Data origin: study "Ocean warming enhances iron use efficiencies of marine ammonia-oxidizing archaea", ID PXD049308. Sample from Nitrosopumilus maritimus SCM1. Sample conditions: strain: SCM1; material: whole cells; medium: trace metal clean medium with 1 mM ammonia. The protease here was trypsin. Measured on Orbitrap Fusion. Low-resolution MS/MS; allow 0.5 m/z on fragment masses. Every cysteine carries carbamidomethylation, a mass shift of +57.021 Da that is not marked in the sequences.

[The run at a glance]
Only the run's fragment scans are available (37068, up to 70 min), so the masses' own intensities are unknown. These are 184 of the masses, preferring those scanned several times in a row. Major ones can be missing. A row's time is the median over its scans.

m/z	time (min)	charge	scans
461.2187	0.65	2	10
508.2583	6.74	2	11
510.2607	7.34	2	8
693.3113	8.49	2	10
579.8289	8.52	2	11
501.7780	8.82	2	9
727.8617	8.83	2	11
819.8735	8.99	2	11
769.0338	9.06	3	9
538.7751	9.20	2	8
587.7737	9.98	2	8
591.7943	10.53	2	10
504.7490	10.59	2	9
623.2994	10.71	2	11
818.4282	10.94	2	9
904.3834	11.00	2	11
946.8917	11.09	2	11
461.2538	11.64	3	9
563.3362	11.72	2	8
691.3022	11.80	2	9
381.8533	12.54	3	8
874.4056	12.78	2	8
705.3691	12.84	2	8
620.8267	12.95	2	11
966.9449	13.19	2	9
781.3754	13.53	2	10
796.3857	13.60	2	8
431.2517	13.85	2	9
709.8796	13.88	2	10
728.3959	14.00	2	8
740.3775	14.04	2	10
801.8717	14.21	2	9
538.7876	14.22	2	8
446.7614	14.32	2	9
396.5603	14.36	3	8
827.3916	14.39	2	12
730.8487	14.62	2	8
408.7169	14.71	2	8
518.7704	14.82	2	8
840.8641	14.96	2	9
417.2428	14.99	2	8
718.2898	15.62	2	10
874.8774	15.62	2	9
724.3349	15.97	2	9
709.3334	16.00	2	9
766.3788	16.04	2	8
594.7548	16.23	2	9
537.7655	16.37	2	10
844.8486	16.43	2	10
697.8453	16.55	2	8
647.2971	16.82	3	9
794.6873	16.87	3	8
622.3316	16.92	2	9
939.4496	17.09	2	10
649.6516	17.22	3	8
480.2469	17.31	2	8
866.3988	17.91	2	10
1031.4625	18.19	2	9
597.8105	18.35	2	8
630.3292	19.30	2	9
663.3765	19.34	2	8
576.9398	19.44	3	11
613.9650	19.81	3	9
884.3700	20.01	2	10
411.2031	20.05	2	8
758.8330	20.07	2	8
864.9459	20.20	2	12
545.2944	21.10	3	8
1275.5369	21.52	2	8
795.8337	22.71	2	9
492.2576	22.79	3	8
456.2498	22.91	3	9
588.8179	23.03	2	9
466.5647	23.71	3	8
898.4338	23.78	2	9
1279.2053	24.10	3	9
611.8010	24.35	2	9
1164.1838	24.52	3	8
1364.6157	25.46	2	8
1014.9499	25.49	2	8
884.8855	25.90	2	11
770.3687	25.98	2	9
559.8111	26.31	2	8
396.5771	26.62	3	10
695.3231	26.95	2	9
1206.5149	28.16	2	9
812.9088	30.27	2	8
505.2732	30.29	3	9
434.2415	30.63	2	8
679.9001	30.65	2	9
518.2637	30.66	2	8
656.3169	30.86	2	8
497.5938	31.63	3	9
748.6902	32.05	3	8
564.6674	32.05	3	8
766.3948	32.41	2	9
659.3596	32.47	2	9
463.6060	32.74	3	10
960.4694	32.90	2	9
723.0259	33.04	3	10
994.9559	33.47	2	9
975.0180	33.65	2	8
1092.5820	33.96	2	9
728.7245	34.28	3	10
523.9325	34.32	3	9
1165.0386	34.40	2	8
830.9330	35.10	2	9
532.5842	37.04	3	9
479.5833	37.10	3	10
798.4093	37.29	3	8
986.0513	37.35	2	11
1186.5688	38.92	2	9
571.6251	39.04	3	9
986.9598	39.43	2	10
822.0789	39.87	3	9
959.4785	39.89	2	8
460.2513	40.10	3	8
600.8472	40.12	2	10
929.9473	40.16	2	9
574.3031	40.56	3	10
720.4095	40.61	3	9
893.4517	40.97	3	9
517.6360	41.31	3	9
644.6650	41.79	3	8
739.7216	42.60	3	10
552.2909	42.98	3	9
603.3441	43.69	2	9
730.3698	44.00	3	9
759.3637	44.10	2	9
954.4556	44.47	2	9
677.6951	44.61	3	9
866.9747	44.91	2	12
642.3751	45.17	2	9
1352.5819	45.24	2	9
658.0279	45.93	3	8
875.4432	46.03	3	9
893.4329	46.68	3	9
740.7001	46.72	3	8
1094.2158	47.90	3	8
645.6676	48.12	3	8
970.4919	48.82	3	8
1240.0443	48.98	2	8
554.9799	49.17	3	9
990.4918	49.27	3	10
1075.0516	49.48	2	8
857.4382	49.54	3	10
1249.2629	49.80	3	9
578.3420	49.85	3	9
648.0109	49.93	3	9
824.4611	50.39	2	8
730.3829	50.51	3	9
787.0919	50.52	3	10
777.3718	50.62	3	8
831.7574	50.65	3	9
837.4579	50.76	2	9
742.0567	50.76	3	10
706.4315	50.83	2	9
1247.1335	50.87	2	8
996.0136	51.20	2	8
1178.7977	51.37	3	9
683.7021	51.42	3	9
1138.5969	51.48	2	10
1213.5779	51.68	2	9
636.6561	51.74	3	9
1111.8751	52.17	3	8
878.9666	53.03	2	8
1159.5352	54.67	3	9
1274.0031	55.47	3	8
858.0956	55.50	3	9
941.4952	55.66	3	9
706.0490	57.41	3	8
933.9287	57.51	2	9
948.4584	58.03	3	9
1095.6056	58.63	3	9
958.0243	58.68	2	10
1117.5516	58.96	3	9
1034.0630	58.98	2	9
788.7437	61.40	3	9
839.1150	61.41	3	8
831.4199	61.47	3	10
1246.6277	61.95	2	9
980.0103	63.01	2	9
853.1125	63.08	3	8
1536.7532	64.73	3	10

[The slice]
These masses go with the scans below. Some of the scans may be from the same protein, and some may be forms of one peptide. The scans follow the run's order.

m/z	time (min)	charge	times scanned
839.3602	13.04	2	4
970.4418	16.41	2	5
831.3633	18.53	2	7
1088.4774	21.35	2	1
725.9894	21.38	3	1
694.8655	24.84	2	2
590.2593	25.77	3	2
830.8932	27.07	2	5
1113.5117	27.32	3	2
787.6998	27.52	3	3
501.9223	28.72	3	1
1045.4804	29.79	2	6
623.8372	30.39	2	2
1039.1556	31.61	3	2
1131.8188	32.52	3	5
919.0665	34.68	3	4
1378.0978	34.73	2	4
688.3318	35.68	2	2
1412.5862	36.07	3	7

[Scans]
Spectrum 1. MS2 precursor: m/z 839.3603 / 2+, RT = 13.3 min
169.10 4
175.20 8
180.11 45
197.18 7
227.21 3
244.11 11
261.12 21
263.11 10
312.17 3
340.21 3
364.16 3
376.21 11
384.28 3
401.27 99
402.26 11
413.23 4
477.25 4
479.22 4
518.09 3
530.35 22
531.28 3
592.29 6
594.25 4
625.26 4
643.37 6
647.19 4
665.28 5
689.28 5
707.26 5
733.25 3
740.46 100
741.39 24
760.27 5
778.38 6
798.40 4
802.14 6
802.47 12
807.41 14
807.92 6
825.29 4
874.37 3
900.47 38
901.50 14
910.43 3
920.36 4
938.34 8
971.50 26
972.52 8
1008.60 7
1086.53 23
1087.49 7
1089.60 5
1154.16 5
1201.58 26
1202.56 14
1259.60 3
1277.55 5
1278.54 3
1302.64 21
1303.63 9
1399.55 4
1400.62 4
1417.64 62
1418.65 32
Sequence: IM[+15.9949]DTDDACPLEPER
Probability correct: 0.99
Lower-ranked matches: none
From: AAA ATPase containing von Willebrand factor type A (VWA) domain (Nmar_1528, A9A4X0)
Annotated peaks: y1 = 175.20, b2-NH3 = 244.11, b2 = 261.12, b3 = 376.21, y3-NH3 = 384.28, y3 = 401.27, y3 iso1 = 402.26, b4 = 477.25, y4 = 530.35, y4 iso1 = 531.28, b5 = 592.29, y5 = 643.37, b6-H2O = 689.28, b6 = 707.26, y6 = 740.46, y6 iso1 = 741.39, b7-H2O = 760.27, b7 = 778.38, y7 = 900.47, y7 iso1 = 901.50, a8 = 910.43, b8-H2O = 920.36, b8 = 938.34, y8 = 971.50, y8 iso1 = 972.52, y9 = 1086.53, y9 iso1 = 1087.49, y10 = 1201.58, y10 iso1 = 1202.56, b11-H2O = 1259.60, b11 = 1277.55, b11 iso1 = 1278.54, y11 = 1302.64, y11 iso1 = 1303.63, y12-H2O = 1399.55, y12 = 1417.64, y12 iso1 = 1418.65

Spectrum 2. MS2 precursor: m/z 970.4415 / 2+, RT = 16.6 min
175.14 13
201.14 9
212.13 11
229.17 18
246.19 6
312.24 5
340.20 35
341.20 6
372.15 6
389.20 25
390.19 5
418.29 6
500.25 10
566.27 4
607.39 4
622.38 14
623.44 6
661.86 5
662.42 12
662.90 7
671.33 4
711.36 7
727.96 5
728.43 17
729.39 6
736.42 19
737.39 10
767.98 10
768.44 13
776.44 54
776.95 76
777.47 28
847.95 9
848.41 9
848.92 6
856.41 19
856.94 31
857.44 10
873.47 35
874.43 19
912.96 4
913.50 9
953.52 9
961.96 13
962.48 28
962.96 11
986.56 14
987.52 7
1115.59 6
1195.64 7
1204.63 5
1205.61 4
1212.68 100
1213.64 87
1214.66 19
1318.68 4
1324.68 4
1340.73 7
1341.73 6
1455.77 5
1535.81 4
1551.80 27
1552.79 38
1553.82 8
Sequence: DLCPNQPEIHNGFQDR
Probability correct: 0.99
Lower-ranked matches: none
From: AAA ATPase containing von Willebrand factor type A (VWA) domain (Nmar_1528, A9A4X0)
Annotated peaks: y1 = 175.14, a2 = 201.14, b2-NH3 = 212.13, b2 = 229.17, b3-NH3 = 372.15, b3 = 389.20, b3 iso1 = 390.19, y3 = 418.29, y5 = 622.38, y5 iso1 = 623.44, y11-H2O^2+ = 661.86, b6-NH3 = 711.36, y12^2+ = 727.96, b6 = 728.43, b6 iso1 = 729.39, y6 = 736.42, y6 iso1 = 737.39, y13^2+ = 776.44, y7-NH3 or y14^2+ = 856.41, y7 = 873.47, y7 iso1 = 874.43, y15^2+ = 912.96, y8 = 986.56, y8 iso1 = 987.52, y9 = 1115.59, y10-NH3 = 1195.64, b10 = 1204.63, b10 iso1 = 1205.61, y10 = 1212.68, y10 iso1 = 1213.64, b11 = 1318.68, y11 = 1340.73, y11 iso1 = 1341.73, y13 = 1551.80

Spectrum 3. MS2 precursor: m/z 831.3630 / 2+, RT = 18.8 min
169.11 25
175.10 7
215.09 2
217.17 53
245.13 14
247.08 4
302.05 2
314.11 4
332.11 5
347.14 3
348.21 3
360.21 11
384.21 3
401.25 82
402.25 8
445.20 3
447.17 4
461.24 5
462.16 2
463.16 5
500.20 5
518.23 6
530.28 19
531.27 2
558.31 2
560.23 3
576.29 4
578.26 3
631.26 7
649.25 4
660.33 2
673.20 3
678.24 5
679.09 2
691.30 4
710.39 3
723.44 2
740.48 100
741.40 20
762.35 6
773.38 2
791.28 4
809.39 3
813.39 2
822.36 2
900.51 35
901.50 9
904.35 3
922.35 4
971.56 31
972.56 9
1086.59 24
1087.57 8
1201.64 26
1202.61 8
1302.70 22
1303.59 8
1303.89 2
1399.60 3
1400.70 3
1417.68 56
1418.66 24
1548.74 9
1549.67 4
Compared with scan 1, the neutral mass is about 15.99 Da lighter. The peaks in common include scan 1's y4, y6, y7, y8, y9, y10, y11 and y12. Shifted by that mass: that scan's b2 to 245.13, b3 to 360.21, b4 to 461.24, b5 to 576.29, b6 to 691.30.
Sequence: IMDTDDACPLEPER
Probability correct: 0.99
Lower-ranked matches: none
From: AAA ATPase containing von Willebrand factor type A (VWA) domain (Nmar_1528, A9A4X0)
Annotated peaks: y1 = 175.10, a2 = 217.17, b2 = 245.13, b3 = 360.21, y3-NH3 = 384.21, y3 = 401.25, y3 iso1 = 402.25, b4 = 461.24, y4 = 530.28, y4 iso1 = 531.27, b5-H2O = 558.31, b5 = 576.29, b6-H2O = 673.20, b6 = 691.30, y6-NH3 = 723.44, y6 = 740.48, y6 iso1 = 741.40, b7 = 762.35, precursor-H2O^2+ = 822.36, y7 = 900.51, y7 iso1 = 901.50, b8-H2O = 904.35, b8 = 922.35, y8 = 971.56, y8 iso1 = 972.56, y9 = 1086.59, y9 iso1 = 1087.57, y10 = 1201.64, y10 iso1 = 1202.61, y11 = 1302.70, y11 iso1 = 1303.59, y12-H2O = 1399.60, y12 = 1417.68, y12 iso1 = 1418.66, y13 = 1548.74, y13 iso1 = 1549.67

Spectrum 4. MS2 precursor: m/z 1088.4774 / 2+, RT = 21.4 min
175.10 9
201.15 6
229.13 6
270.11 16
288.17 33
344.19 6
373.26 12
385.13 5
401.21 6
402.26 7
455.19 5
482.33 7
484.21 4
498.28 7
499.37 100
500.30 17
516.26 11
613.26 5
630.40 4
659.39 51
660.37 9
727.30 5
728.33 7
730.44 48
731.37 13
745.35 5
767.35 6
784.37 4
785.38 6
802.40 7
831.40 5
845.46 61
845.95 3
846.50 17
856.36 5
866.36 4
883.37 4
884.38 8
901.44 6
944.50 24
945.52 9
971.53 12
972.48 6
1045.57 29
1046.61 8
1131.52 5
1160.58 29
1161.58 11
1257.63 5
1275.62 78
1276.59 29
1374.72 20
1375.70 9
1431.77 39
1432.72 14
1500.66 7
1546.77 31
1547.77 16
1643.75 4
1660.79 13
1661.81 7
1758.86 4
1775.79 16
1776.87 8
Sequence: ATDLDNDGVDDTVDACPNLR
Probability correct: 0.98
Lower-ranked matches: none
From: AAA ATPase containing von Willebrand factor type A (VWA) domain (Nmar_1528, A9A4X0)
Annotated peaks: y1 = 175.10, b3-H2O = 270.11, b3 or y2 = 288.17, a4 = 373.26, b4 = 401.21, y3 = 402.26, y4-NH3 = 482.33, b5-H2O = 498.28, y4 = 499.37, y4 iso1 = 500.30, b5 = 516.26, b6-NH3 = 613.26, b6 = 630.40, y5 = 659.39, y5 iso1 = 660.37, b7-H2O = 727.30, b7-NH3 = 728.33, y6 = 730.44, y6 iso1 = 731.37, b7 = 745.35, b8-H2O = 784.37, b8-NH3 = 785.38, b8 = 802.40, y7 = 845.46, b9-H2O = 883.37, b9-NH3 = 884.38, b9 = 901.44, y8 = 944.50, y8 iso1 = 945.52, y9 = 1045.57, y9 iso1 = 1046.61, b11 = 1131.52, y10 = 1160.58, y10 iso1 = 1161.58, y11-H2O = 1257.63, y11 = 1275.62, y11 iso1 = 1276.59, y12 = 1374.72, y12 iso1 = 1375.70, y13 = 1431.77, y13 iso1 = 1432.72, b15-NH3 = 1500.66, y14 = 1546.77, y14 iso1 = 1547.77, y15-NH3 = 1643.75, y15 = 1660.79, y15 iso1 = 1661.81, y16-NH3 = 1758.86, y16 = 1775.79, y16 iso1 = 1776.87

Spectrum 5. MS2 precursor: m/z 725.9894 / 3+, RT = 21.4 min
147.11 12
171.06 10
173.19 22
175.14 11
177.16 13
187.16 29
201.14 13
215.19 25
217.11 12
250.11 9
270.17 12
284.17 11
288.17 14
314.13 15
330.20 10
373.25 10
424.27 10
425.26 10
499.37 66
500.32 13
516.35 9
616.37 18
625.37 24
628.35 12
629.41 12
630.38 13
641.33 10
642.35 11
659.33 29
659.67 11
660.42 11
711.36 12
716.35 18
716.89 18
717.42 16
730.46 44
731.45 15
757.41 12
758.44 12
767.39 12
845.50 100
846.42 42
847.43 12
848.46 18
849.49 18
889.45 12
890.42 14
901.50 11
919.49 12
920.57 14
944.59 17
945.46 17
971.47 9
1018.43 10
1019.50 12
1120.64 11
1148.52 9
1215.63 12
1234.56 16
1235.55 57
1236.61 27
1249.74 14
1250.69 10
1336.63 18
Same neutral mass as scan 4, in a different charge state and at about the same time. Shared peaks include that scan's b6, b9, y1, y4, y5, y6, y7 and y8.
Sequence: ATDLDNDGVDDTVDACPNLR
Probability correct: 0.99
Lower-ranked matches: none
From: AAA ATPase containing von Willebrand factor type A (VWA) domain (Nmar_1528, A9A4X0)
Annotated peaks: b2 = 173.19, y1 = 175.14, b3-H2O or y2-H2O = 270.17, b3 = 288.17, y5^2+ = 330.20, a4 or b7^2+ = 373.25, y4 = 499.37, y4 iso1 = 500.32, b5 = 516.35, b6 = 630.38, y5-NH3 = 642.35, y5 = 659.33, y13^2+ = 716.35, y6 = 730.46, y6 iso1 = 731.45, y7 = 845.50, y7 iso1 = 846.42, b9 = 901.50, y8 = 944.59

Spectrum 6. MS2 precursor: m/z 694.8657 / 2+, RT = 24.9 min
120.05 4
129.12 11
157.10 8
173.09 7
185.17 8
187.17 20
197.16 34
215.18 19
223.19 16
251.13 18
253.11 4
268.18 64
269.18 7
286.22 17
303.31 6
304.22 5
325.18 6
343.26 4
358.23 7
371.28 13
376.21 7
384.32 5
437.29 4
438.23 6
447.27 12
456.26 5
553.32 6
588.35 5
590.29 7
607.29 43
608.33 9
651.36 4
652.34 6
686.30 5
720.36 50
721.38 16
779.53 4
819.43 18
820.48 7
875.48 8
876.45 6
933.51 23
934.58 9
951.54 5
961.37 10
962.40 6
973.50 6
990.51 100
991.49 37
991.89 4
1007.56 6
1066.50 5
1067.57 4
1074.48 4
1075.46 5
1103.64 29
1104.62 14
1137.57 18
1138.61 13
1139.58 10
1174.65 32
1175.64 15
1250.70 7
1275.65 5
Sequence: LTALGNVICANDK
Probability correct: 0.99
Lower-ranked matches: none
From: Translation initiation factor 6 (eif6, A9A305)
Annotated peaks: y1-H2O = 129.12, a2 = 187.17, b2-H2O = 197.16, b2 = 215.18, b3-H2O = 268.18, b3 = 286.22, y3-H2O = 358.23, a4 = 371.28, y3 = 376.21, b5-H2O = 438.23, y4 = 447.27, b5 = 456.26, b6-NH3 = 553.32, y5-NH3 = 590.29, y5 = 607.29, y5 iso1 = 608.33, b7-H2O = 651.36, b7-NH3 = 652.34, y6 = 720.36, y6 iso1 = 721.38, y7 = 819.43, y7 iso1 = 820.48, y8 = 933.51, y8 iso1 = 934.58, y9-NH3 = 973.50, y9 = 990.51, y9 iso1 = 991.49, y10 = 1103.64, y10 iso1 = 1104.62, y11 = 1174.65, y11 iso1 = 1175.64, y12 = 1275.65

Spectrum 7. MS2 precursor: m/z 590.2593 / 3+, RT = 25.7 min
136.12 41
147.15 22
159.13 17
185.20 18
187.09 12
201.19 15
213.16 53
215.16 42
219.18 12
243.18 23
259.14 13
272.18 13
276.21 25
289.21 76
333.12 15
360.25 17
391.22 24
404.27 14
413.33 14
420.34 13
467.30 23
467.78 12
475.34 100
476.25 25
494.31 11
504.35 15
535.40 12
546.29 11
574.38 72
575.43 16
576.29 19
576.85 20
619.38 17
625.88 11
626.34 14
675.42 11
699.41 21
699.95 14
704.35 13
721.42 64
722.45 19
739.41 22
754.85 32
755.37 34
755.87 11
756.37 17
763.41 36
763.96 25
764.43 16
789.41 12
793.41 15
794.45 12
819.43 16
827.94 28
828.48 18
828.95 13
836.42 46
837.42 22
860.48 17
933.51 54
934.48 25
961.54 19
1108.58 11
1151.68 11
Sequence: FQDLDGCPDFVADNR
Probability correct: 0.99
Lower-ranked matches: none
From: AAA ATPase containing von Willebrand factor type A (VWA) domain (Nmar_1528, A9A4X0)
Annotated peaks: b2-NH3 = 259.14, y2-NH3 = 272.18, b2 = 276.21, y2 = 289.21, b3 = 391.22, y3 = 404.27, y8^2+ or b8^2+ = 467.30, y4 = 475.34, y4 iso1 = 476.25, b4 = 504.35, y5 = 574.38, y5 iso1 = 575.43, b5 = 619.38, y6-NH3 = 704.35, y6 = 721.42, y6 iso1 = 722.45, y7 or b7 = 836.42, y8 = 933.51, y8 iso1 = 934.48

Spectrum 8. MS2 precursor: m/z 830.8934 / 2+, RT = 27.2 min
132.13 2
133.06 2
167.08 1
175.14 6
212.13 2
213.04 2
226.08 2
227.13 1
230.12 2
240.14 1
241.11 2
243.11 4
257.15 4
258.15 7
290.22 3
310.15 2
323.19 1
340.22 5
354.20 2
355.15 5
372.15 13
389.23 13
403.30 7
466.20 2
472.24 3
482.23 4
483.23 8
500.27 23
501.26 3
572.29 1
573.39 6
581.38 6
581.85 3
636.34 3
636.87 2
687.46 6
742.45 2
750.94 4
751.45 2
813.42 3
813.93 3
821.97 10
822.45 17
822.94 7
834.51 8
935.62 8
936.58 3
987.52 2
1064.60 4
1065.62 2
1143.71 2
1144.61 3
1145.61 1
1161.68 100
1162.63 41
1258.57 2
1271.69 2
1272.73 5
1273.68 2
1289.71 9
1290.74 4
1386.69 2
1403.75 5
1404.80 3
Sequence: CPNQPETFNGILDR
Probability correct: 0.99
Lower-ranked matches: none
From: AAA ATPase containing von Willebrand factor type A (VWA) domain (Nmar_1528, A9A4X0)
Annotated peaks: a1 = 133.06, y1 = 175.14, a2 = 230.12, b2-H2O = 240.14, b2-NH3 = 241.11, b2 = 258.15, y2 = 290.22, b3-H2O = 354.20, b3-NH3 = 355.15, b3 = 372.15, y3 = 403.30, a4 = 472.24, b4-H2O = 482.23, b4-NH3 = 483.23, b4 = 500.27, b4 iso1 = 501.26, y5 = 573.39, y10^2+ = 581.38, y11-H2O^2+ = 636.34, y6 = 687.46, y13^2+ = 750.94, precursor-H2O^2+ = 821.97, y7 = 834.51, y8 = 935.62, y8 iso1 = 936.58, y9 = 1064.60, y9 iso1 = 1065.62, y10-NH3 = 1144.61, y10 = 1161.68, y10 iso1 = 1162.63, b11 = 1258.57, y11-H2O = 1271.69, y11-NH3 = 1272.73, y11-NH3 iso1 = 1273.68, y11 = 1289.71, y11 iso1 = 1290.74, y12 = 1403.75, y12 iso1 = 1404.80

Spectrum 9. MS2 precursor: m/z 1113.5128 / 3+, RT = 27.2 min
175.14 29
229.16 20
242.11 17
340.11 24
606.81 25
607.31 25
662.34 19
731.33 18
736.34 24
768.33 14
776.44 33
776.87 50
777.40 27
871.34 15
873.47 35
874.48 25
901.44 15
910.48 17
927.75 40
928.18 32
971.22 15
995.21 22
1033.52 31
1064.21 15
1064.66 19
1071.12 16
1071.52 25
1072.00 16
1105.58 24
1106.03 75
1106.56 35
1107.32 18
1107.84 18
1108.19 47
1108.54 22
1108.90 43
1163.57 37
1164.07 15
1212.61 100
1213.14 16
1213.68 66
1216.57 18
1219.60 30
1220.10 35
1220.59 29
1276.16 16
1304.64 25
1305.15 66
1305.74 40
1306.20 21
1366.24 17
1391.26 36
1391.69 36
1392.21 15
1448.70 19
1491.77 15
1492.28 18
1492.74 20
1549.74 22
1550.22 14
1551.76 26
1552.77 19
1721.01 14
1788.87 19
Relative to scan 2, the neutral mass is about 1398.65 Da heavier. Recurring here: scan 2's y1, y6, y7, y10, y13 and y13^2+.
Sequence: GAIDSDGDGIIDNRDLCPNQPEIHNGFQDR
Probability correct: 0.90
Lower-ranked matches: none
From: AAA ATPase containing von Willebrand factor type A (VWA) domain (Nmar_1528, A9A4X0)
Annotated peaks: y1 = 175.14, b3 = 242.11, y10^2+ = 606.81, b8 = 731.33, y6 = 736.34, y13^2+ = 776.44, y7 = 873.47, y7 iso1 = 874.48, b10 = 901.44, y24^3+ = 927.75, y26^3+ = 995.21, y27^3+ = 1033.52, b20^2+ = 1064.21, y28^3+ = 1071.12, y18^2+ = 1105.58, precursor-H2O^3+ = 1107.84, y10 = 1212.61, y20^2+ = 1219.60, y21^2+ = 1276.16, y22^2+ = 1304.64, y26^2+ = 1491.77, y13 = 1551.76, y13 iso1 = 1552.77

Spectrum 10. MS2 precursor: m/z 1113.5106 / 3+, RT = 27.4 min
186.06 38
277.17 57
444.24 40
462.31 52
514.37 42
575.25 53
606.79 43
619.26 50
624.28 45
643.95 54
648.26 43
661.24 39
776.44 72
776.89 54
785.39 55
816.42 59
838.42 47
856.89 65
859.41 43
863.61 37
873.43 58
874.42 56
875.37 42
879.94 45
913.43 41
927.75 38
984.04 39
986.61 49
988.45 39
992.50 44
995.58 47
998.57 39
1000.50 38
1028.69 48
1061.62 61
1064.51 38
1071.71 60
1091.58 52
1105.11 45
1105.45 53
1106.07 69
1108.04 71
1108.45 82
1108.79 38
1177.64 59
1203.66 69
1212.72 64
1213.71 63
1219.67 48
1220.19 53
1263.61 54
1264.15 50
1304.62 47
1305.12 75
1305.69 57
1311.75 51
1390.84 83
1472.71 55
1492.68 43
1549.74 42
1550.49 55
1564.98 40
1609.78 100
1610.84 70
Same precursor as scan 9 and at about the same time. Recurring here: that scan's y7, y10, y18^2+, y20^2+, y22^2+ and y24^3+.
Sequence: GAIDSDGDGIIDNRDLCPNQPEIHNGFQDR
Probability correct: 0.90
Lower-ranked matches: none
From: AAA ATPase containing von Willebrand factor type A (VWA) domain (Nmar_1528, A9A4X0)
Annotated peaks: b5 = 444.24, y7 = 873.43, y24^3+ = 927.75, y8 = 986.61, y18^2+ = 1105.45, y10 = 1212.72, y20^2+ = 1219.67, y22^2+ = 1305.12, y24^2+ = 1390.84

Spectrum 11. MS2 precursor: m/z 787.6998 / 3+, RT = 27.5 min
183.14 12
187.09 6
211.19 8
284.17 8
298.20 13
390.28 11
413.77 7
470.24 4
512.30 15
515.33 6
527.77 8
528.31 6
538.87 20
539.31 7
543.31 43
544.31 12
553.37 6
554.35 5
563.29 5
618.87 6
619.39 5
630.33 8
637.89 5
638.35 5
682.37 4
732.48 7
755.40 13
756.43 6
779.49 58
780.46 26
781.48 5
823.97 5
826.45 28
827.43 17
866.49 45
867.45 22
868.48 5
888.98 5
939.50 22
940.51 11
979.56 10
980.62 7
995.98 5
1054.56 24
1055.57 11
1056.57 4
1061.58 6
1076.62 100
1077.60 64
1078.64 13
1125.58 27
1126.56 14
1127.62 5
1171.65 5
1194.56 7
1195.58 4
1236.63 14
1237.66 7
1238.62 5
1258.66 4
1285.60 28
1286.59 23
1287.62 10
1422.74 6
Sequence: DRDGVPDAIDACPLSPETYNR
Probability correct: 0.99
Lower-ranked matches: none
From: AAA ATPase containing von Willebrand factor type A (VWA) domain (Nmar_1528, A9A4X0)
Annotated peaks: y6^2+ = 390.28, b8^2+ = 413.77, b9^2+ = 470.24, a5 = 515.33, b10^2+ = 527.77, y9^2+ = 538.87, b5 = 543.31, b5 iso1 = 544.31, y4 = 553.37, b11^2+ = 563.29, y10^2+ = 618.87, y5 = 682.37, b7 = 755.40, b7 iso1 = 756.43, y6 = 779.49, y6 iso1 = 780.46, b8 = 826.45, b8 iso1 = 827.43, y7 = 866.49, y7 iso1 = 867.45, b9 = 939.50, b9 iso1 = 940.51, y8 = 979.56, y8 iso1 = 980.62, b10 = 1054.56, b10 iso1 = 1055.57, y9 = 1076.62, y9 iso1 = 1077.60, b11 = 1125.58, b11 iso1 = 1126.56, y10 = 1236.63, y10 iso1 = 1237.66, b12 = 1285.60, b12 iso1 = 1286.59, y12 = 1422.74

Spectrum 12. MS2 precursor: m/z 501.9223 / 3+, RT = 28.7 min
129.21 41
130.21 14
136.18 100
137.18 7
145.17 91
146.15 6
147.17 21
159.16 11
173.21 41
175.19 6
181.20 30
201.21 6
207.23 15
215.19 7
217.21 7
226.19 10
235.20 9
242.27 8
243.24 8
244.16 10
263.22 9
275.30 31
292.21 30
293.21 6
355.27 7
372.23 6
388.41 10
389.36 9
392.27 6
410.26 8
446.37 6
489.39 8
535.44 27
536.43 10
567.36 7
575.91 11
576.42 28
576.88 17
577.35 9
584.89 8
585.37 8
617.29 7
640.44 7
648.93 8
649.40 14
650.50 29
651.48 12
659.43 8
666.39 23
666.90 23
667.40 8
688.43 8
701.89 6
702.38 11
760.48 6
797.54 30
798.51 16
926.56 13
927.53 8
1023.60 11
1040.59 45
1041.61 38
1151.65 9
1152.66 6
Sequence: TAYQNEFDFLKK
Probability correct: 0.99
Lower-ranked matches: none
From: Translation initiation factor 6 (eif6, A9A305)
Annotated peaks: y1-H2O = 129.21, imm Y = 136.18, a2 = 145.17, y1 = 147.17, b2 = 173.21, y2 = 275.30, y3 = 388.41, b4-H2O = 446.37, y4 = 535.44, y4 iso1 = 536.43, y9-H2O^2+ = 575.91, y9^2+ = 584.89, y5 = 650.50, y5 iso1 = 651.48, y10^2+ = 666.39, y11^2+ = 701.89, y6 = 797.54, y6 iso1 = 798.51, y7 = 926.56, y7 iso1 = 927.53, y8-NH3 = 1023.60, y8 = 1040.59, y8 iso1 = 1041.61, y9-NH3 = 1151.65, y9-NH3 iso1 = 1152.66

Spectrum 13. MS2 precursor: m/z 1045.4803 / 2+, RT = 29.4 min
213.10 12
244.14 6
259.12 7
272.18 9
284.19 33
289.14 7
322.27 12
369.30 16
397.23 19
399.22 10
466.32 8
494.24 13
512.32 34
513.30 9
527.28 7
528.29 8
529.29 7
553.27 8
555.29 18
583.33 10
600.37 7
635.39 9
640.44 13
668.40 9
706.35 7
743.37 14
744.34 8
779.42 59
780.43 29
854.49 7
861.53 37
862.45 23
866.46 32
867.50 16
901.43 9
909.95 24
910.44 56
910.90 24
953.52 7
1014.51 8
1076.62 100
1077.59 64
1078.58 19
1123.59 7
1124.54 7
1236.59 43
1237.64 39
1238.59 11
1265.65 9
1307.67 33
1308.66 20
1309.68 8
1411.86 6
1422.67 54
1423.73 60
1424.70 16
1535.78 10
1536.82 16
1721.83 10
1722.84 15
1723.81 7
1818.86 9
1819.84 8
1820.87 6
Relative to scan 11, this peptide measures about 271.13 Da lighter. Recurring here: that scan's y4, y6, y7, y9, y10 and y12. Moved by the same mass: that scan's b5 to 272.18 (b3 here), b8 to 555.29 (b6 here), b9 to 668.40 (b7 here), b11 to 854.49 (b9 here), b12 to 1014.51 (b10 here).
Sequence: DGVPDAIDACPLSPETYNR
Probability correct: 0.99
Lower-ranked matches: none
From: AAA ATPase containing von Willebrand factor type A (VWA) domain (Nmar_1528, A9A4X0)
Annotated peaks: a3 = 244.14, b3 = 272.18, y2 = 289.14, b4 = 369.30, b5-H2O = 466.32, a6 = 527.28, y4 = 553.27, b6 = 555.29, a7 = 640.44, b7 = 668.40, y6 = 779.42, y6 iso1 = 780.43, b9 = 854.49, y15^2+ = 861.53, y7 = 866.46, y7 iso1 = 867.50, y16^2+ = 909.95, b10 = 1014.51, y9 = 1076.62, y9 iso1 = 1077.59, y10 = 1236.59, y10 iso1 = 1237.64, y11 = 1307.67, y11 iso1 = 1308.66, y12 = 1422.67, y12 iso1 = 1423.73, y13 = 1535.78, y15 = 1721.83, y16 = 1818.86, y16 iso1 = 1819.84

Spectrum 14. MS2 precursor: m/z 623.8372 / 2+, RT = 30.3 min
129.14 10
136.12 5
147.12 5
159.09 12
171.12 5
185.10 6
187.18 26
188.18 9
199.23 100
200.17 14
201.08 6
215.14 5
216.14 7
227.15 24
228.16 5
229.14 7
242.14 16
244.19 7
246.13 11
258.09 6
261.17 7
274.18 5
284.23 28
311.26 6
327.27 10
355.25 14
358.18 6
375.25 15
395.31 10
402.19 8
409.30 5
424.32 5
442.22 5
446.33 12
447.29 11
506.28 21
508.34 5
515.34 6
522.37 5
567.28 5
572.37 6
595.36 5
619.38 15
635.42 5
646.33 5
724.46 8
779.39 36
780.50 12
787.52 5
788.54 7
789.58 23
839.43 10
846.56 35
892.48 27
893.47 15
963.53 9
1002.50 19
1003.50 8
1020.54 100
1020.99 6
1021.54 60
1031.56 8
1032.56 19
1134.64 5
Sequence: LIGALCIMNNK
Probability correct: 0.99
Lower-ranked matches: none
From: Translation initiation factor 6 (eif6, A9A305)
Annotated peaks: y1-H2O = 129.14, y1 = 147.12, a2 = 199.23, b2 = 227.15, y2-NH3 = 244.19, y2 = 261.17, b3 = 284.23, a4 = 327.27, b4 = 355.25, y3-NH3 = 358.18, y3 = 375.25, y4 = 506.28, y10^2+ = 567.28, y5 = 619.38, b7-NH3 = 724.46, y6 = 779.39, y6 iso1 = 780.50, y7 = 892.48, y7 iso1 = 893.47, y8 = 963.53, y9-H2O = 1002.50, y9 = 1020.54

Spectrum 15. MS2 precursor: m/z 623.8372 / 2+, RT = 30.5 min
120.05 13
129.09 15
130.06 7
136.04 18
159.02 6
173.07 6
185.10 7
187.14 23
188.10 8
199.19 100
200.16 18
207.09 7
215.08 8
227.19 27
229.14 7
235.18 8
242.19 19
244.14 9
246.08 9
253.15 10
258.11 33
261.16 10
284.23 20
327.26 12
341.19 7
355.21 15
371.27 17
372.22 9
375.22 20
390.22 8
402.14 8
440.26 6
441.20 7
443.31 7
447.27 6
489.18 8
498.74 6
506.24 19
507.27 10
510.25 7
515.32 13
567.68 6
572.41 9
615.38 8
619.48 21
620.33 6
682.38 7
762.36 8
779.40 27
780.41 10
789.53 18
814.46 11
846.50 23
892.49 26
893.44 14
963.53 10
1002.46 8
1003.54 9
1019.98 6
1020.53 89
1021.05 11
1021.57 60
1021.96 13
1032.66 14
Same precursor as scan 14 and at about the same time. Shared peaks include scan 14's y2, y3, y4, y5, y6, y7, y8 and y9.
Sequence: LIGALCIMNNK
Probability correct: 0.99
Lower-ranked matches: none
From: Translation initiation factor 6 (eif6, A9A305)
Annotated peaks: y1-H2O = 129.09, a2 = 199.19, b2 = 227.19, y2-NH3 = 244.14, y2 = 261.16, b3 = 284.23, a4 = 327.26, b4 = 355.21, y3 = 375.22, y6^2+ = 390.22, a5 = 440.26, y4-NH3 = 489.18, y4 = 506.24, y5 = 619.48, y5 iso1 = 620.33, y6-NH3 = 762.36, y6 = 779.40, y6 iso1 = 780.41, y7 = 892.49, y7 iso1 = 893.44, y8 = 963.53, y9-H2O = 1002.46, y9-NH3 = 1003.54, y9 = 1020.53

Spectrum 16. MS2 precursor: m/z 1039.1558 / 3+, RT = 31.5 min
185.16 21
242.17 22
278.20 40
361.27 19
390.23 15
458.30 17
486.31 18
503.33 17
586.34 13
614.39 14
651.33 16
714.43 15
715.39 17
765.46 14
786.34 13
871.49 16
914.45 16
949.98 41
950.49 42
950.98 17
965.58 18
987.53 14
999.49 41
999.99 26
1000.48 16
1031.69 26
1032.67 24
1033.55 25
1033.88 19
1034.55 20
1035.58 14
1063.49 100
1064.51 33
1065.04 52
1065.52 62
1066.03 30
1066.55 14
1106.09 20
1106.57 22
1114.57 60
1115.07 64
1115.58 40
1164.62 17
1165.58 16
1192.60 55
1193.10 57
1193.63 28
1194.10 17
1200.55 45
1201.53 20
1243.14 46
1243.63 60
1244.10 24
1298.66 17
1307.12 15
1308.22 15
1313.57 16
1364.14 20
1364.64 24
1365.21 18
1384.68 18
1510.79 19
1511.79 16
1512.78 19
Sequence: IAGFNQTGVVMVANNSGAAIHPEADEEDMK
Probability correct: 0.99
Lower-ranked matches: none
From: Translation initiation factor 6 (eif6, A9A305)
Annotated peaks: b2 = 185.16, b3 = 242.17, y2 = 278.20, a4 = 361.27, b5-NH3 = 486.31, b5 = 503.33, b6-NH3 = 614.39, y5 = 651.33, b7-H2O = 714.43, b7-NH3 = 715.39, b9-NH3 = 871.49, y17^2+ = 914.45, y18^2+ = 949.98, b10 = 987.53, y19^2+ = 999.49, precursor-H2O^3+ = 1033.55, y9 = 1063.49, y9 iso1 = 1064.51, y20^2+ = 1065.04, y21^2+ = 1114.57, y23^2+ = 1192.60, y10 = 1200.55, y10 iso1 = 1201.53, y24^2+ = 1243.14, y25^2+ = 1307.12, y11 = 1313.57, y26^2+ = 1364.14, y12 = 1384.68, y14 = 1512.78

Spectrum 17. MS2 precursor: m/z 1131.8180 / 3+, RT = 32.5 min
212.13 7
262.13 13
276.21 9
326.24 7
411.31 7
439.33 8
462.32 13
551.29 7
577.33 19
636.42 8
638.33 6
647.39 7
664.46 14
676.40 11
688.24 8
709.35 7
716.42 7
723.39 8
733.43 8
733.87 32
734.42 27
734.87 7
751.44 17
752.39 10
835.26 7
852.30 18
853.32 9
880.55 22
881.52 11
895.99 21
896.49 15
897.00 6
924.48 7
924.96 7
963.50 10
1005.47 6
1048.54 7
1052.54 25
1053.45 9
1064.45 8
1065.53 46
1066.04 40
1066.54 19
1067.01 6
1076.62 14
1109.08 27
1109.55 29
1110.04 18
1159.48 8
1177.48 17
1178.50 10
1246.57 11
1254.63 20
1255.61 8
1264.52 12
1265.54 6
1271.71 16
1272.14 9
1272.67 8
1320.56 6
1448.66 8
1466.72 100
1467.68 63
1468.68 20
Sequence: FQDEDGCPDISPQGGPGGLPDSDGDGFVDTVDK
Probability correct: 0.90
Lower-ranked matches: none
From: AAA ATPase containing von Willebrand factor type A (VWA) domain (Nmar_1528, A9A4X0)
Annotated peaks: y2 = 262.13, b2 = 276.21, y4 = 462.32, y5 = 577.33, y6 = 676.40, y14^2+ = 733.87, b7-NH3 = 835.26, b7 = 852.30, b7 iso1 = 853.32, y8 = 880.55, y8 iso1 = 881.52, y18^2+ = 895.99, y19^2+ = 924.48, y10 = 1052.54, y10 iso1 = 1053.45, b9 = 1064.45, y22^2+ = 1065.53, y23^2+ = 1109.08, b10-H2O = 1159.48, b10 = 1177.48, b10 iso1 = 1178.50, b11-H2O = 1246.57, y12 = 1254.63, y12 iso1 = 1255.61, b11 = 1264.52, b11 iso1 = 1265.54, y26^2+ = 1271.71, y14-H2O = 1448.66, y14 or b29^2+ = 1466.72

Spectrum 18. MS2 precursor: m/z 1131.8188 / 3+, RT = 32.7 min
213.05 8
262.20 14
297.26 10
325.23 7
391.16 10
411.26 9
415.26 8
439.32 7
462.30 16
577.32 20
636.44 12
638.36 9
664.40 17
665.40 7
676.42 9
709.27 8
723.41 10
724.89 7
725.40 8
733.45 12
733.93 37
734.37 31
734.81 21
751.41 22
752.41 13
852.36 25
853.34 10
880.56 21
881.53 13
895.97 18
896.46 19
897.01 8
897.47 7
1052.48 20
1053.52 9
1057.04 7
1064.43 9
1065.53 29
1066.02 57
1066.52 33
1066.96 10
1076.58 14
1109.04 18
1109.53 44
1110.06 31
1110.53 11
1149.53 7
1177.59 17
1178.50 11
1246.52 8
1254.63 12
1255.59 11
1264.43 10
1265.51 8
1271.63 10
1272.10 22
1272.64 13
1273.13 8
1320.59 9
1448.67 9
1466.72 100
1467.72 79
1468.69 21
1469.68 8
The same precursor as scan 17 and at about the same time. Recurring here: that scan's y8, y10, y12, y14^2+, y18^2+, y22^2+, y23^2+ and y26^2+.
Sequence: FQDEDGCPDISPQGGPGGLPDSDGDGFVDTVDK
Probability correct: 0.90
Lower-ranked matches: none
From: AAA ATPase containing von Willebrand factor type A (VWA) domain (Nmar_1528, A9A4X0)
Annotated peaks: y2 = 262.20, b3 = 391.16, y4 = 462.30, y5 = 577.32, y6 = 676.42, y14-H2O^2+ = 724.89, y14^2+ = 733.93, b7 = 852.36, b7 iso1 = 853.34, y8 = 880.56, y8 iso1 = 881.53, y18^2+ = 895.97, y10 = 1052.48, y10 iso1 = 1053.52, b9 = 1064.43, y22^2+ = 1065.53, y23^2+ = 1109.04, b10 = 1177.59, b10 iso1 = 1178.50, b11-H2O = 1246.52, y12 = 1254.63, y12 iso1 = 1255.59, b11 = 1264.43, b11 iso1 = 1265.51, y26^2+ = 1271.63, y14-H2O = 1448.67, y14 = 1466.72, y14 iso1 = 1467.72

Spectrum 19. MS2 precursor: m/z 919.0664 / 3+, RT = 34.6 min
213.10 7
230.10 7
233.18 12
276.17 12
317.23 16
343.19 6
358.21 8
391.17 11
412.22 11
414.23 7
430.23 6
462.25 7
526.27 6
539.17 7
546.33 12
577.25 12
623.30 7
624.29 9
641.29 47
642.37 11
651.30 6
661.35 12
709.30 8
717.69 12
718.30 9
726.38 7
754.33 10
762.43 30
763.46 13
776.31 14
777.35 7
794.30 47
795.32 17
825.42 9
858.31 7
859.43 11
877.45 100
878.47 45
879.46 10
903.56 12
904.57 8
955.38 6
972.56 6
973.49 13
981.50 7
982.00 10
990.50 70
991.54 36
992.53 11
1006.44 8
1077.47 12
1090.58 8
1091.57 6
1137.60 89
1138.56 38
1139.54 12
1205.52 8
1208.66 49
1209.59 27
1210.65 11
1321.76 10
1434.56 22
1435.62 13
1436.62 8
Sequence: FQDADGCPDAQNDLAFIDTDNDGIK
Probability correct: 0.99
Lower-ranked matches: none
From: AAA ATPase containing von Willebrand factor type A (VWA) domain (Nmar_1528, A9A4X0)
Annotated peaks: b2 = 276.17, y3 = 317.23, b3 = 391.17, y4-H2O = 414.23, b4 = 462.25, y5 = 546.33, b5 = 577.25, b12-H2O^2+ = 651.30, y6 = 661.35, b13^2+ = 717.69, y7 = 762.43, y7 iso1 = 763.46, b7-H2O or y14^2+ = 776.31, b7 = 794.30, b7 iso1 = 795.32, y8-H2O = 859.43, y8 = 877.45, y8 iso1 = 878.47, y9-NH3 = 973.49, y18^2+ = 981.50, y9 = 990.50, y9 iso1 = 991.54, b9 = 1006.44, b10 = 1077.47, y10 = 1137.60, y10 iso1 = 1138.56, b11 = 1205.52, y11 = 1208.66, y11 iso1 = 1209.59, y12 = 1321.76, b13 = 1434.56, b13 iso1 = 1435.62

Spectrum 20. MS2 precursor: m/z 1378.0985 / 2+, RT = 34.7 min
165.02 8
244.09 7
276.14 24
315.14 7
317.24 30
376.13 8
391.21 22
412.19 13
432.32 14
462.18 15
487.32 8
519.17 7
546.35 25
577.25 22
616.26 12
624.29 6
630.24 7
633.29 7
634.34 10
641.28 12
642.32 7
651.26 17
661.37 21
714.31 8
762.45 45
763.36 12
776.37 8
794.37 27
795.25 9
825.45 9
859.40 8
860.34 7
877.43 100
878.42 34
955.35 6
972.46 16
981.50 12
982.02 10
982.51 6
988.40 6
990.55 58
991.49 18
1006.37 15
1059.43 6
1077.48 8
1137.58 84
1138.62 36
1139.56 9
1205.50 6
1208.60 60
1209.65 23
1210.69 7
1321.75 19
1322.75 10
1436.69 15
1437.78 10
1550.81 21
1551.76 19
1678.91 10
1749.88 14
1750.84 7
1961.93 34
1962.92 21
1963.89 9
The same neutral mass as scan 19, in a different charge state and at about the same time. The peaks in common include that scan's y6, y7, y8, y9, y10, y11, y12 and y18^2+.
Sequence: FQDADGCPDAQNDLAFIDTDNDGIK
Probability correct: 0.99
Lower-ranked matches: none
From: AAA ATPase containing von Willebrand factor type A (VWA) domain (Nmar_1528, A9A4X0)
Annotated peaks: b2 = 276.14, y3 = 317.24, b3 = 391.21, y4 = 432.32, b4 = 462.18, y5 = 546.35, b5 = 577.25, b6-H2O = 616.26, b6 = 634.34, y6 = 661.37, y7 = 762.45, y7 iso1 = 763.36, b7-H2O = 776.37, b7 = 794.37, b7 iso1 = 795.25, y8-H2O = 859.40, y8 = 877.43, y8 iso1 = 878.42, y9-H2O or y18-H2O^2+ = 972.46, y18^2+ = 981.50, b9-H2O = 988.40, y9 = 990.55, y9 iso1 = 991.49, b9 = 1006.37, b10-H2O = 1059.43, b10 = 1077.48, y10 = 1137.58, y10 iso1 = 1138.62, b11 = 1205.50, y11 = 1208.60, y11 iso1 = 1209.65, y12 = 1321.75, y12 iso1 = 1322.75, y13 = 1436.69, y13 iso1 = 1437.78, y14 = 1550.81, y14 iso1 = 1551.76, y15 = 1678.91, y16 = 1749.88, y16 iso1 = 1750.84, y18 = 1961.93, y18 iso1 = 1962.92

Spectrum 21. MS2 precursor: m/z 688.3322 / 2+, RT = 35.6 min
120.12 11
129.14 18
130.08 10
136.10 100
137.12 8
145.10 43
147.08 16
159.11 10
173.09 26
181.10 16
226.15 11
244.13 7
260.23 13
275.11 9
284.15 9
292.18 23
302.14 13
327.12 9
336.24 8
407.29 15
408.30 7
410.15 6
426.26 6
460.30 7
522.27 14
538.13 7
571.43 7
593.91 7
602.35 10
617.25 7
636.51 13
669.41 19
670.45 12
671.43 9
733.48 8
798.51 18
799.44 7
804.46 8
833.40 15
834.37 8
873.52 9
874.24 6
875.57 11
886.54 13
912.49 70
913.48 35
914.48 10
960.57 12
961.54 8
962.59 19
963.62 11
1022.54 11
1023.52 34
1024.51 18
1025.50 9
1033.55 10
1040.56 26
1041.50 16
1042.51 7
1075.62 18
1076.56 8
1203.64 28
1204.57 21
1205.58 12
Relative to scan 12, this peptide measures about 128.10 Da lighter. Shared peaks include scan 12's b2 and y1. Moved by the same mass: scan 12's y3 to 260.23 (y2 here), y4 to 407.29 (y3 here), y5 to 522.27 (y4 here), y6 to 669.41 (y5 here), y7 to 798.51 (y6 here).
Sequence: TAYQNEFDFLK
Probability correct: 0.99
Lower-ranked matches: none
From: Translation initiation factor 6 (eif6, A9A305)
Annotated peaks: imm F = 120.12, y1-H2O = 129.14, imm Y = 136.10, a2 = 145.10, y1 = 147.08, b2 = 173.09, y2 = 260.23, b3 = 336.24, y3 = 407.29, y4 = 522.27, y9^2+ = 602.35, y5 = 669.41, y6 = 798.51, y6 iso1 = 799.44, y7 = 912.49, y7 iso1 = 913.48, y8-H2O = 1022.54, y8-NH3 = 1023.52, y8-NH3 iso1 = 1024.51, y8 = 1040.56, y8 iso1 = 1041.50, y9 = 1203.64, y9 iso1 = 1204.57

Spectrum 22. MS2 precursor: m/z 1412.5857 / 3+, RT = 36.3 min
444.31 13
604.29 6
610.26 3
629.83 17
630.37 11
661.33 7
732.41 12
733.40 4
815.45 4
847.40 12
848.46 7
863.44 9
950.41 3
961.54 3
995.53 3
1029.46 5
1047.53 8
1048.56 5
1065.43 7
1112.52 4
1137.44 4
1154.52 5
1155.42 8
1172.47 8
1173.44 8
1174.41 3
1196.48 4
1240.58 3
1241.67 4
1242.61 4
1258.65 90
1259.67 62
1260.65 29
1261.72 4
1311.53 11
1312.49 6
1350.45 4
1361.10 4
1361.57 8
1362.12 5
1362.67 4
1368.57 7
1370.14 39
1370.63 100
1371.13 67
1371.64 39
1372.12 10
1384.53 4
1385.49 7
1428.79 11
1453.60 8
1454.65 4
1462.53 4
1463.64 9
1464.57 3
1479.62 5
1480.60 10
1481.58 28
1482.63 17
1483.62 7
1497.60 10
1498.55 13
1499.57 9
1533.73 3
Sequence: YNGFQDDDGCPDIPPYTSDSDSDMDGIPNSIDQCPTVK
Probability correct: 0.90
Lower-ranked matches: none
From: AAA ATPase containing von Willebrand factor type A (VWA) domain (Nmar_1528, A9A4X0)
Annotated peaks: y4 = 444.31, y5 = 604.29, b5 = 610.26, y11^2+ = 629.83, y6 = 732.41, y6 iso1 = 733.40, y7 = 847.40, y7 iso1 = 848.46, y9-H2O = 1029.46, y9 = 1047.53, y9 iso1 = 1048.56, b10-H2O = 1154.52, b10-NH3 = 1155.42, b10 = 1172.47, y11-H2O = 1240.58, y11-NH3 = 1241.67, y11-NH3 iso1 = 1242.61, y11 = 1258.65, y11 iso1 = 1259.67, y25-H2O^2+ = 1361.10, y25^2+ = 1370.14, b12 = 1384.53, y13 = 1428.79, b13-H2O = 1479.62, b13-NH3 or b27-H2O^2+ = 1480.60, b13 = 1497.60

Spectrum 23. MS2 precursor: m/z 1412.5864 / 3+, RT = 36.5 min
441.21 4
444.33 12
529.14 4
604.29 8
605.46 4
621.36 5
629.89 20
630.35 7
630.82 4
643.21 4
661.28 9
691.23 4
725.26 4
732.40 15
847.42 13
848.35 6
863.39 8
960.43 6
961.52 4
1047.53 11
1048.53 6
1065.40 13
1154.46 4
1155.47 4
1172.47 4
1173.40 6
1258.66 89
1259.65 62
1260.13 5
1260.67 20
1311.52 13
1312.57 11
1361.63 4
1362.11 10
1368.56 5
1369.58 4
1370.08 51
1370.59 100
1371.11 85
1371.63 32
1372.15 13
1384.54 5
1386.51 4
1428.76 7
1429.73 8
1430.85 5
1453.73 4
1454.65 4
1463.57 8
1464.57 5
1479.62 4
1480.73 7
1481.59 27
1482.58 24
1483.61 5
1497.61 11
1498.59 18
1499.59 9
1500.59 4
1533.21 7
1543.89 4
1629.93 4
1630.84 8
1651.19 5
The same precursor as scan 22 and at about the same time. The peaks in common include that scan's y5, y6, y7, y9, y11, y11^2+, y13 and y25^2+.
Sequence: YNGFQDDDGCPDIPPYTSDSDSDMDGIPNSIDQCPTVK
Probability correct: 0.90
Lower-ranked matches: none
From: AAA ATPase containing von Willebrand factor type A (VWA) domain (Nmar_1528, A9A4X0)
Annotated peaks: y4 = 444.33, y5 = 604.29, y5 iso1 = 605.46, y11^2+ = 629.89, b6 = 725.26, y6 = 732.40, y7 = 847.42, y7 iso1 = 848.35, y8 = 960.43, y8 iso1 = 961.52, y9 = 1047.53, y9 iso1 = 1048.53, b10-H2O = 1154.46, b10 = 1172.47, y11 = 1258.66, y11 iso1 = 1259.65, y25^2+ = 1370.59, b12 = 1384.54, y13 = 1428.76, b13-H2O = 1479.62, b13 = 1497.61, y14 = 1543.89

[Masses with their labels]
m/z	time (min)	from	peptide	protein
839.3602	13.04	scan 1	IM[+15.9949]DTDDACPLEPER	AAA ATPase containing von Willebrand factor type A (VWA) domain (A9A4X0)
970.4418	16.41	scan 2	DLCPNQPEIHNGFQDR	AAA ATPase containing von Willebrand factor type A (VWA) domain (A9A4X0)
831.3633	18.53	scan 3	IMDTDDACPLEPER	AAA ATPase containing von Willebrand factor type A (VWA) domain (A9A4X0)
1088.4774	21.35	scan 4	ATDLDNDGVDDTVDACPNLR	AAA ATPase containing von Willebrand factor type A (VWA) domain (A9A4X0)
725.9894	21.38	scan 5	ATDLDNDGVDDTVDACPNLR	AAA ATPase containing von Willebrand factor type A (VWA) domain (A9A4X0)
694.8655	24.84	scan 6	LTALGNVICANDK	eif6
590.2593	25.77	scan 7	FQDLDGCPDFVADNR	AAA ATPase containing von Willebrand factor type A (VWA) domain (A9A4X0)
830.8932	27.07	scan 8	CPNQPETFNGILDR	AAA ATPase containing von Willebrand factor type A (VWA) domain (A9A4X0)
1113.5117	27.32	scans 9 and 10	GAIDSDGDGIIDNRDLCPNQPEIHNGFQDR	AAA ATPase containing von Willebrand factor type A (VWA) domain (A9A4X0)
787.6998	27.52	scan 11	DRDGVPDAIDACPLSPETYNR	AAA ATPase containing von Willebrand factor type A (VWA) domain (A9A4X0)
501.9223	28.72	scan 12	TAYQNEFDFLKK	eif6
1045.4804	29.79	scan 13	DGVPDAIDACPLSPETYNR	AAA ATPase containing von Willebrand factor type A (VWA) domain (A9A4X0)
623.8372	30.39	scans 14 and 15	LIGALCIMNNK	eif6
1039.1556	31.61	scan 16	IAGFNQTGVVMVANNSGAAIHPEADEEDMK	eif6
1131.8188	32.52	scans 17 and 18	FQDEDGCPDISPQGGPGGLPDSDGDGFVDTVDK	AAA ATPase containing von Willebrand factor type A (VWA) domain (A9A4X0)
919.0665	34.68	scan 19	FQDADGCPDAQNDLAFIDTDNDGIK	AAA ATPase containing von Willebrand factor type A (VWA) domain (A9A4X0)
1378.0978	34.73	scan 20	FQDADGCPDAQNDLAFIDTDNDGIK	AAA ATPase containing von Willebrand factor type A (VWA) domain (A9A4X0)
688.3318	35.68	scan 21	TAYQNEFDFLK	eif6
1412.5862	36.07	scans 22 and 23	YNGFQDDDGCPDIPPYTSDSDSDMDGIPNSIDQCPTVK	AAA ATPase containing von Willebrand factor type A (VWA) domain (A9A4X0)

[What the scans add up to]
- Scans 1, 2, 3, 4, 5, 7, 8, 9, 10, 11, 13, 17, 18, 19, 20, 22 and 23: 11 peptides of AAA ATPase containing von Willebrand factor type A (VWA) domain (Nmar_1528, A9A4X0). These scans cover residues 9-28, 70-116, 129-174, 255-306 and 312-356 of its 792 residues.
- Scans 6, 12, 14, 15, 16 and 21: 5 peptides of Translation initiation factor 6 (eif6, A9A305). These scans cover residues 57-67, 74-85, 98-110 and 139-168 of its 221 residues.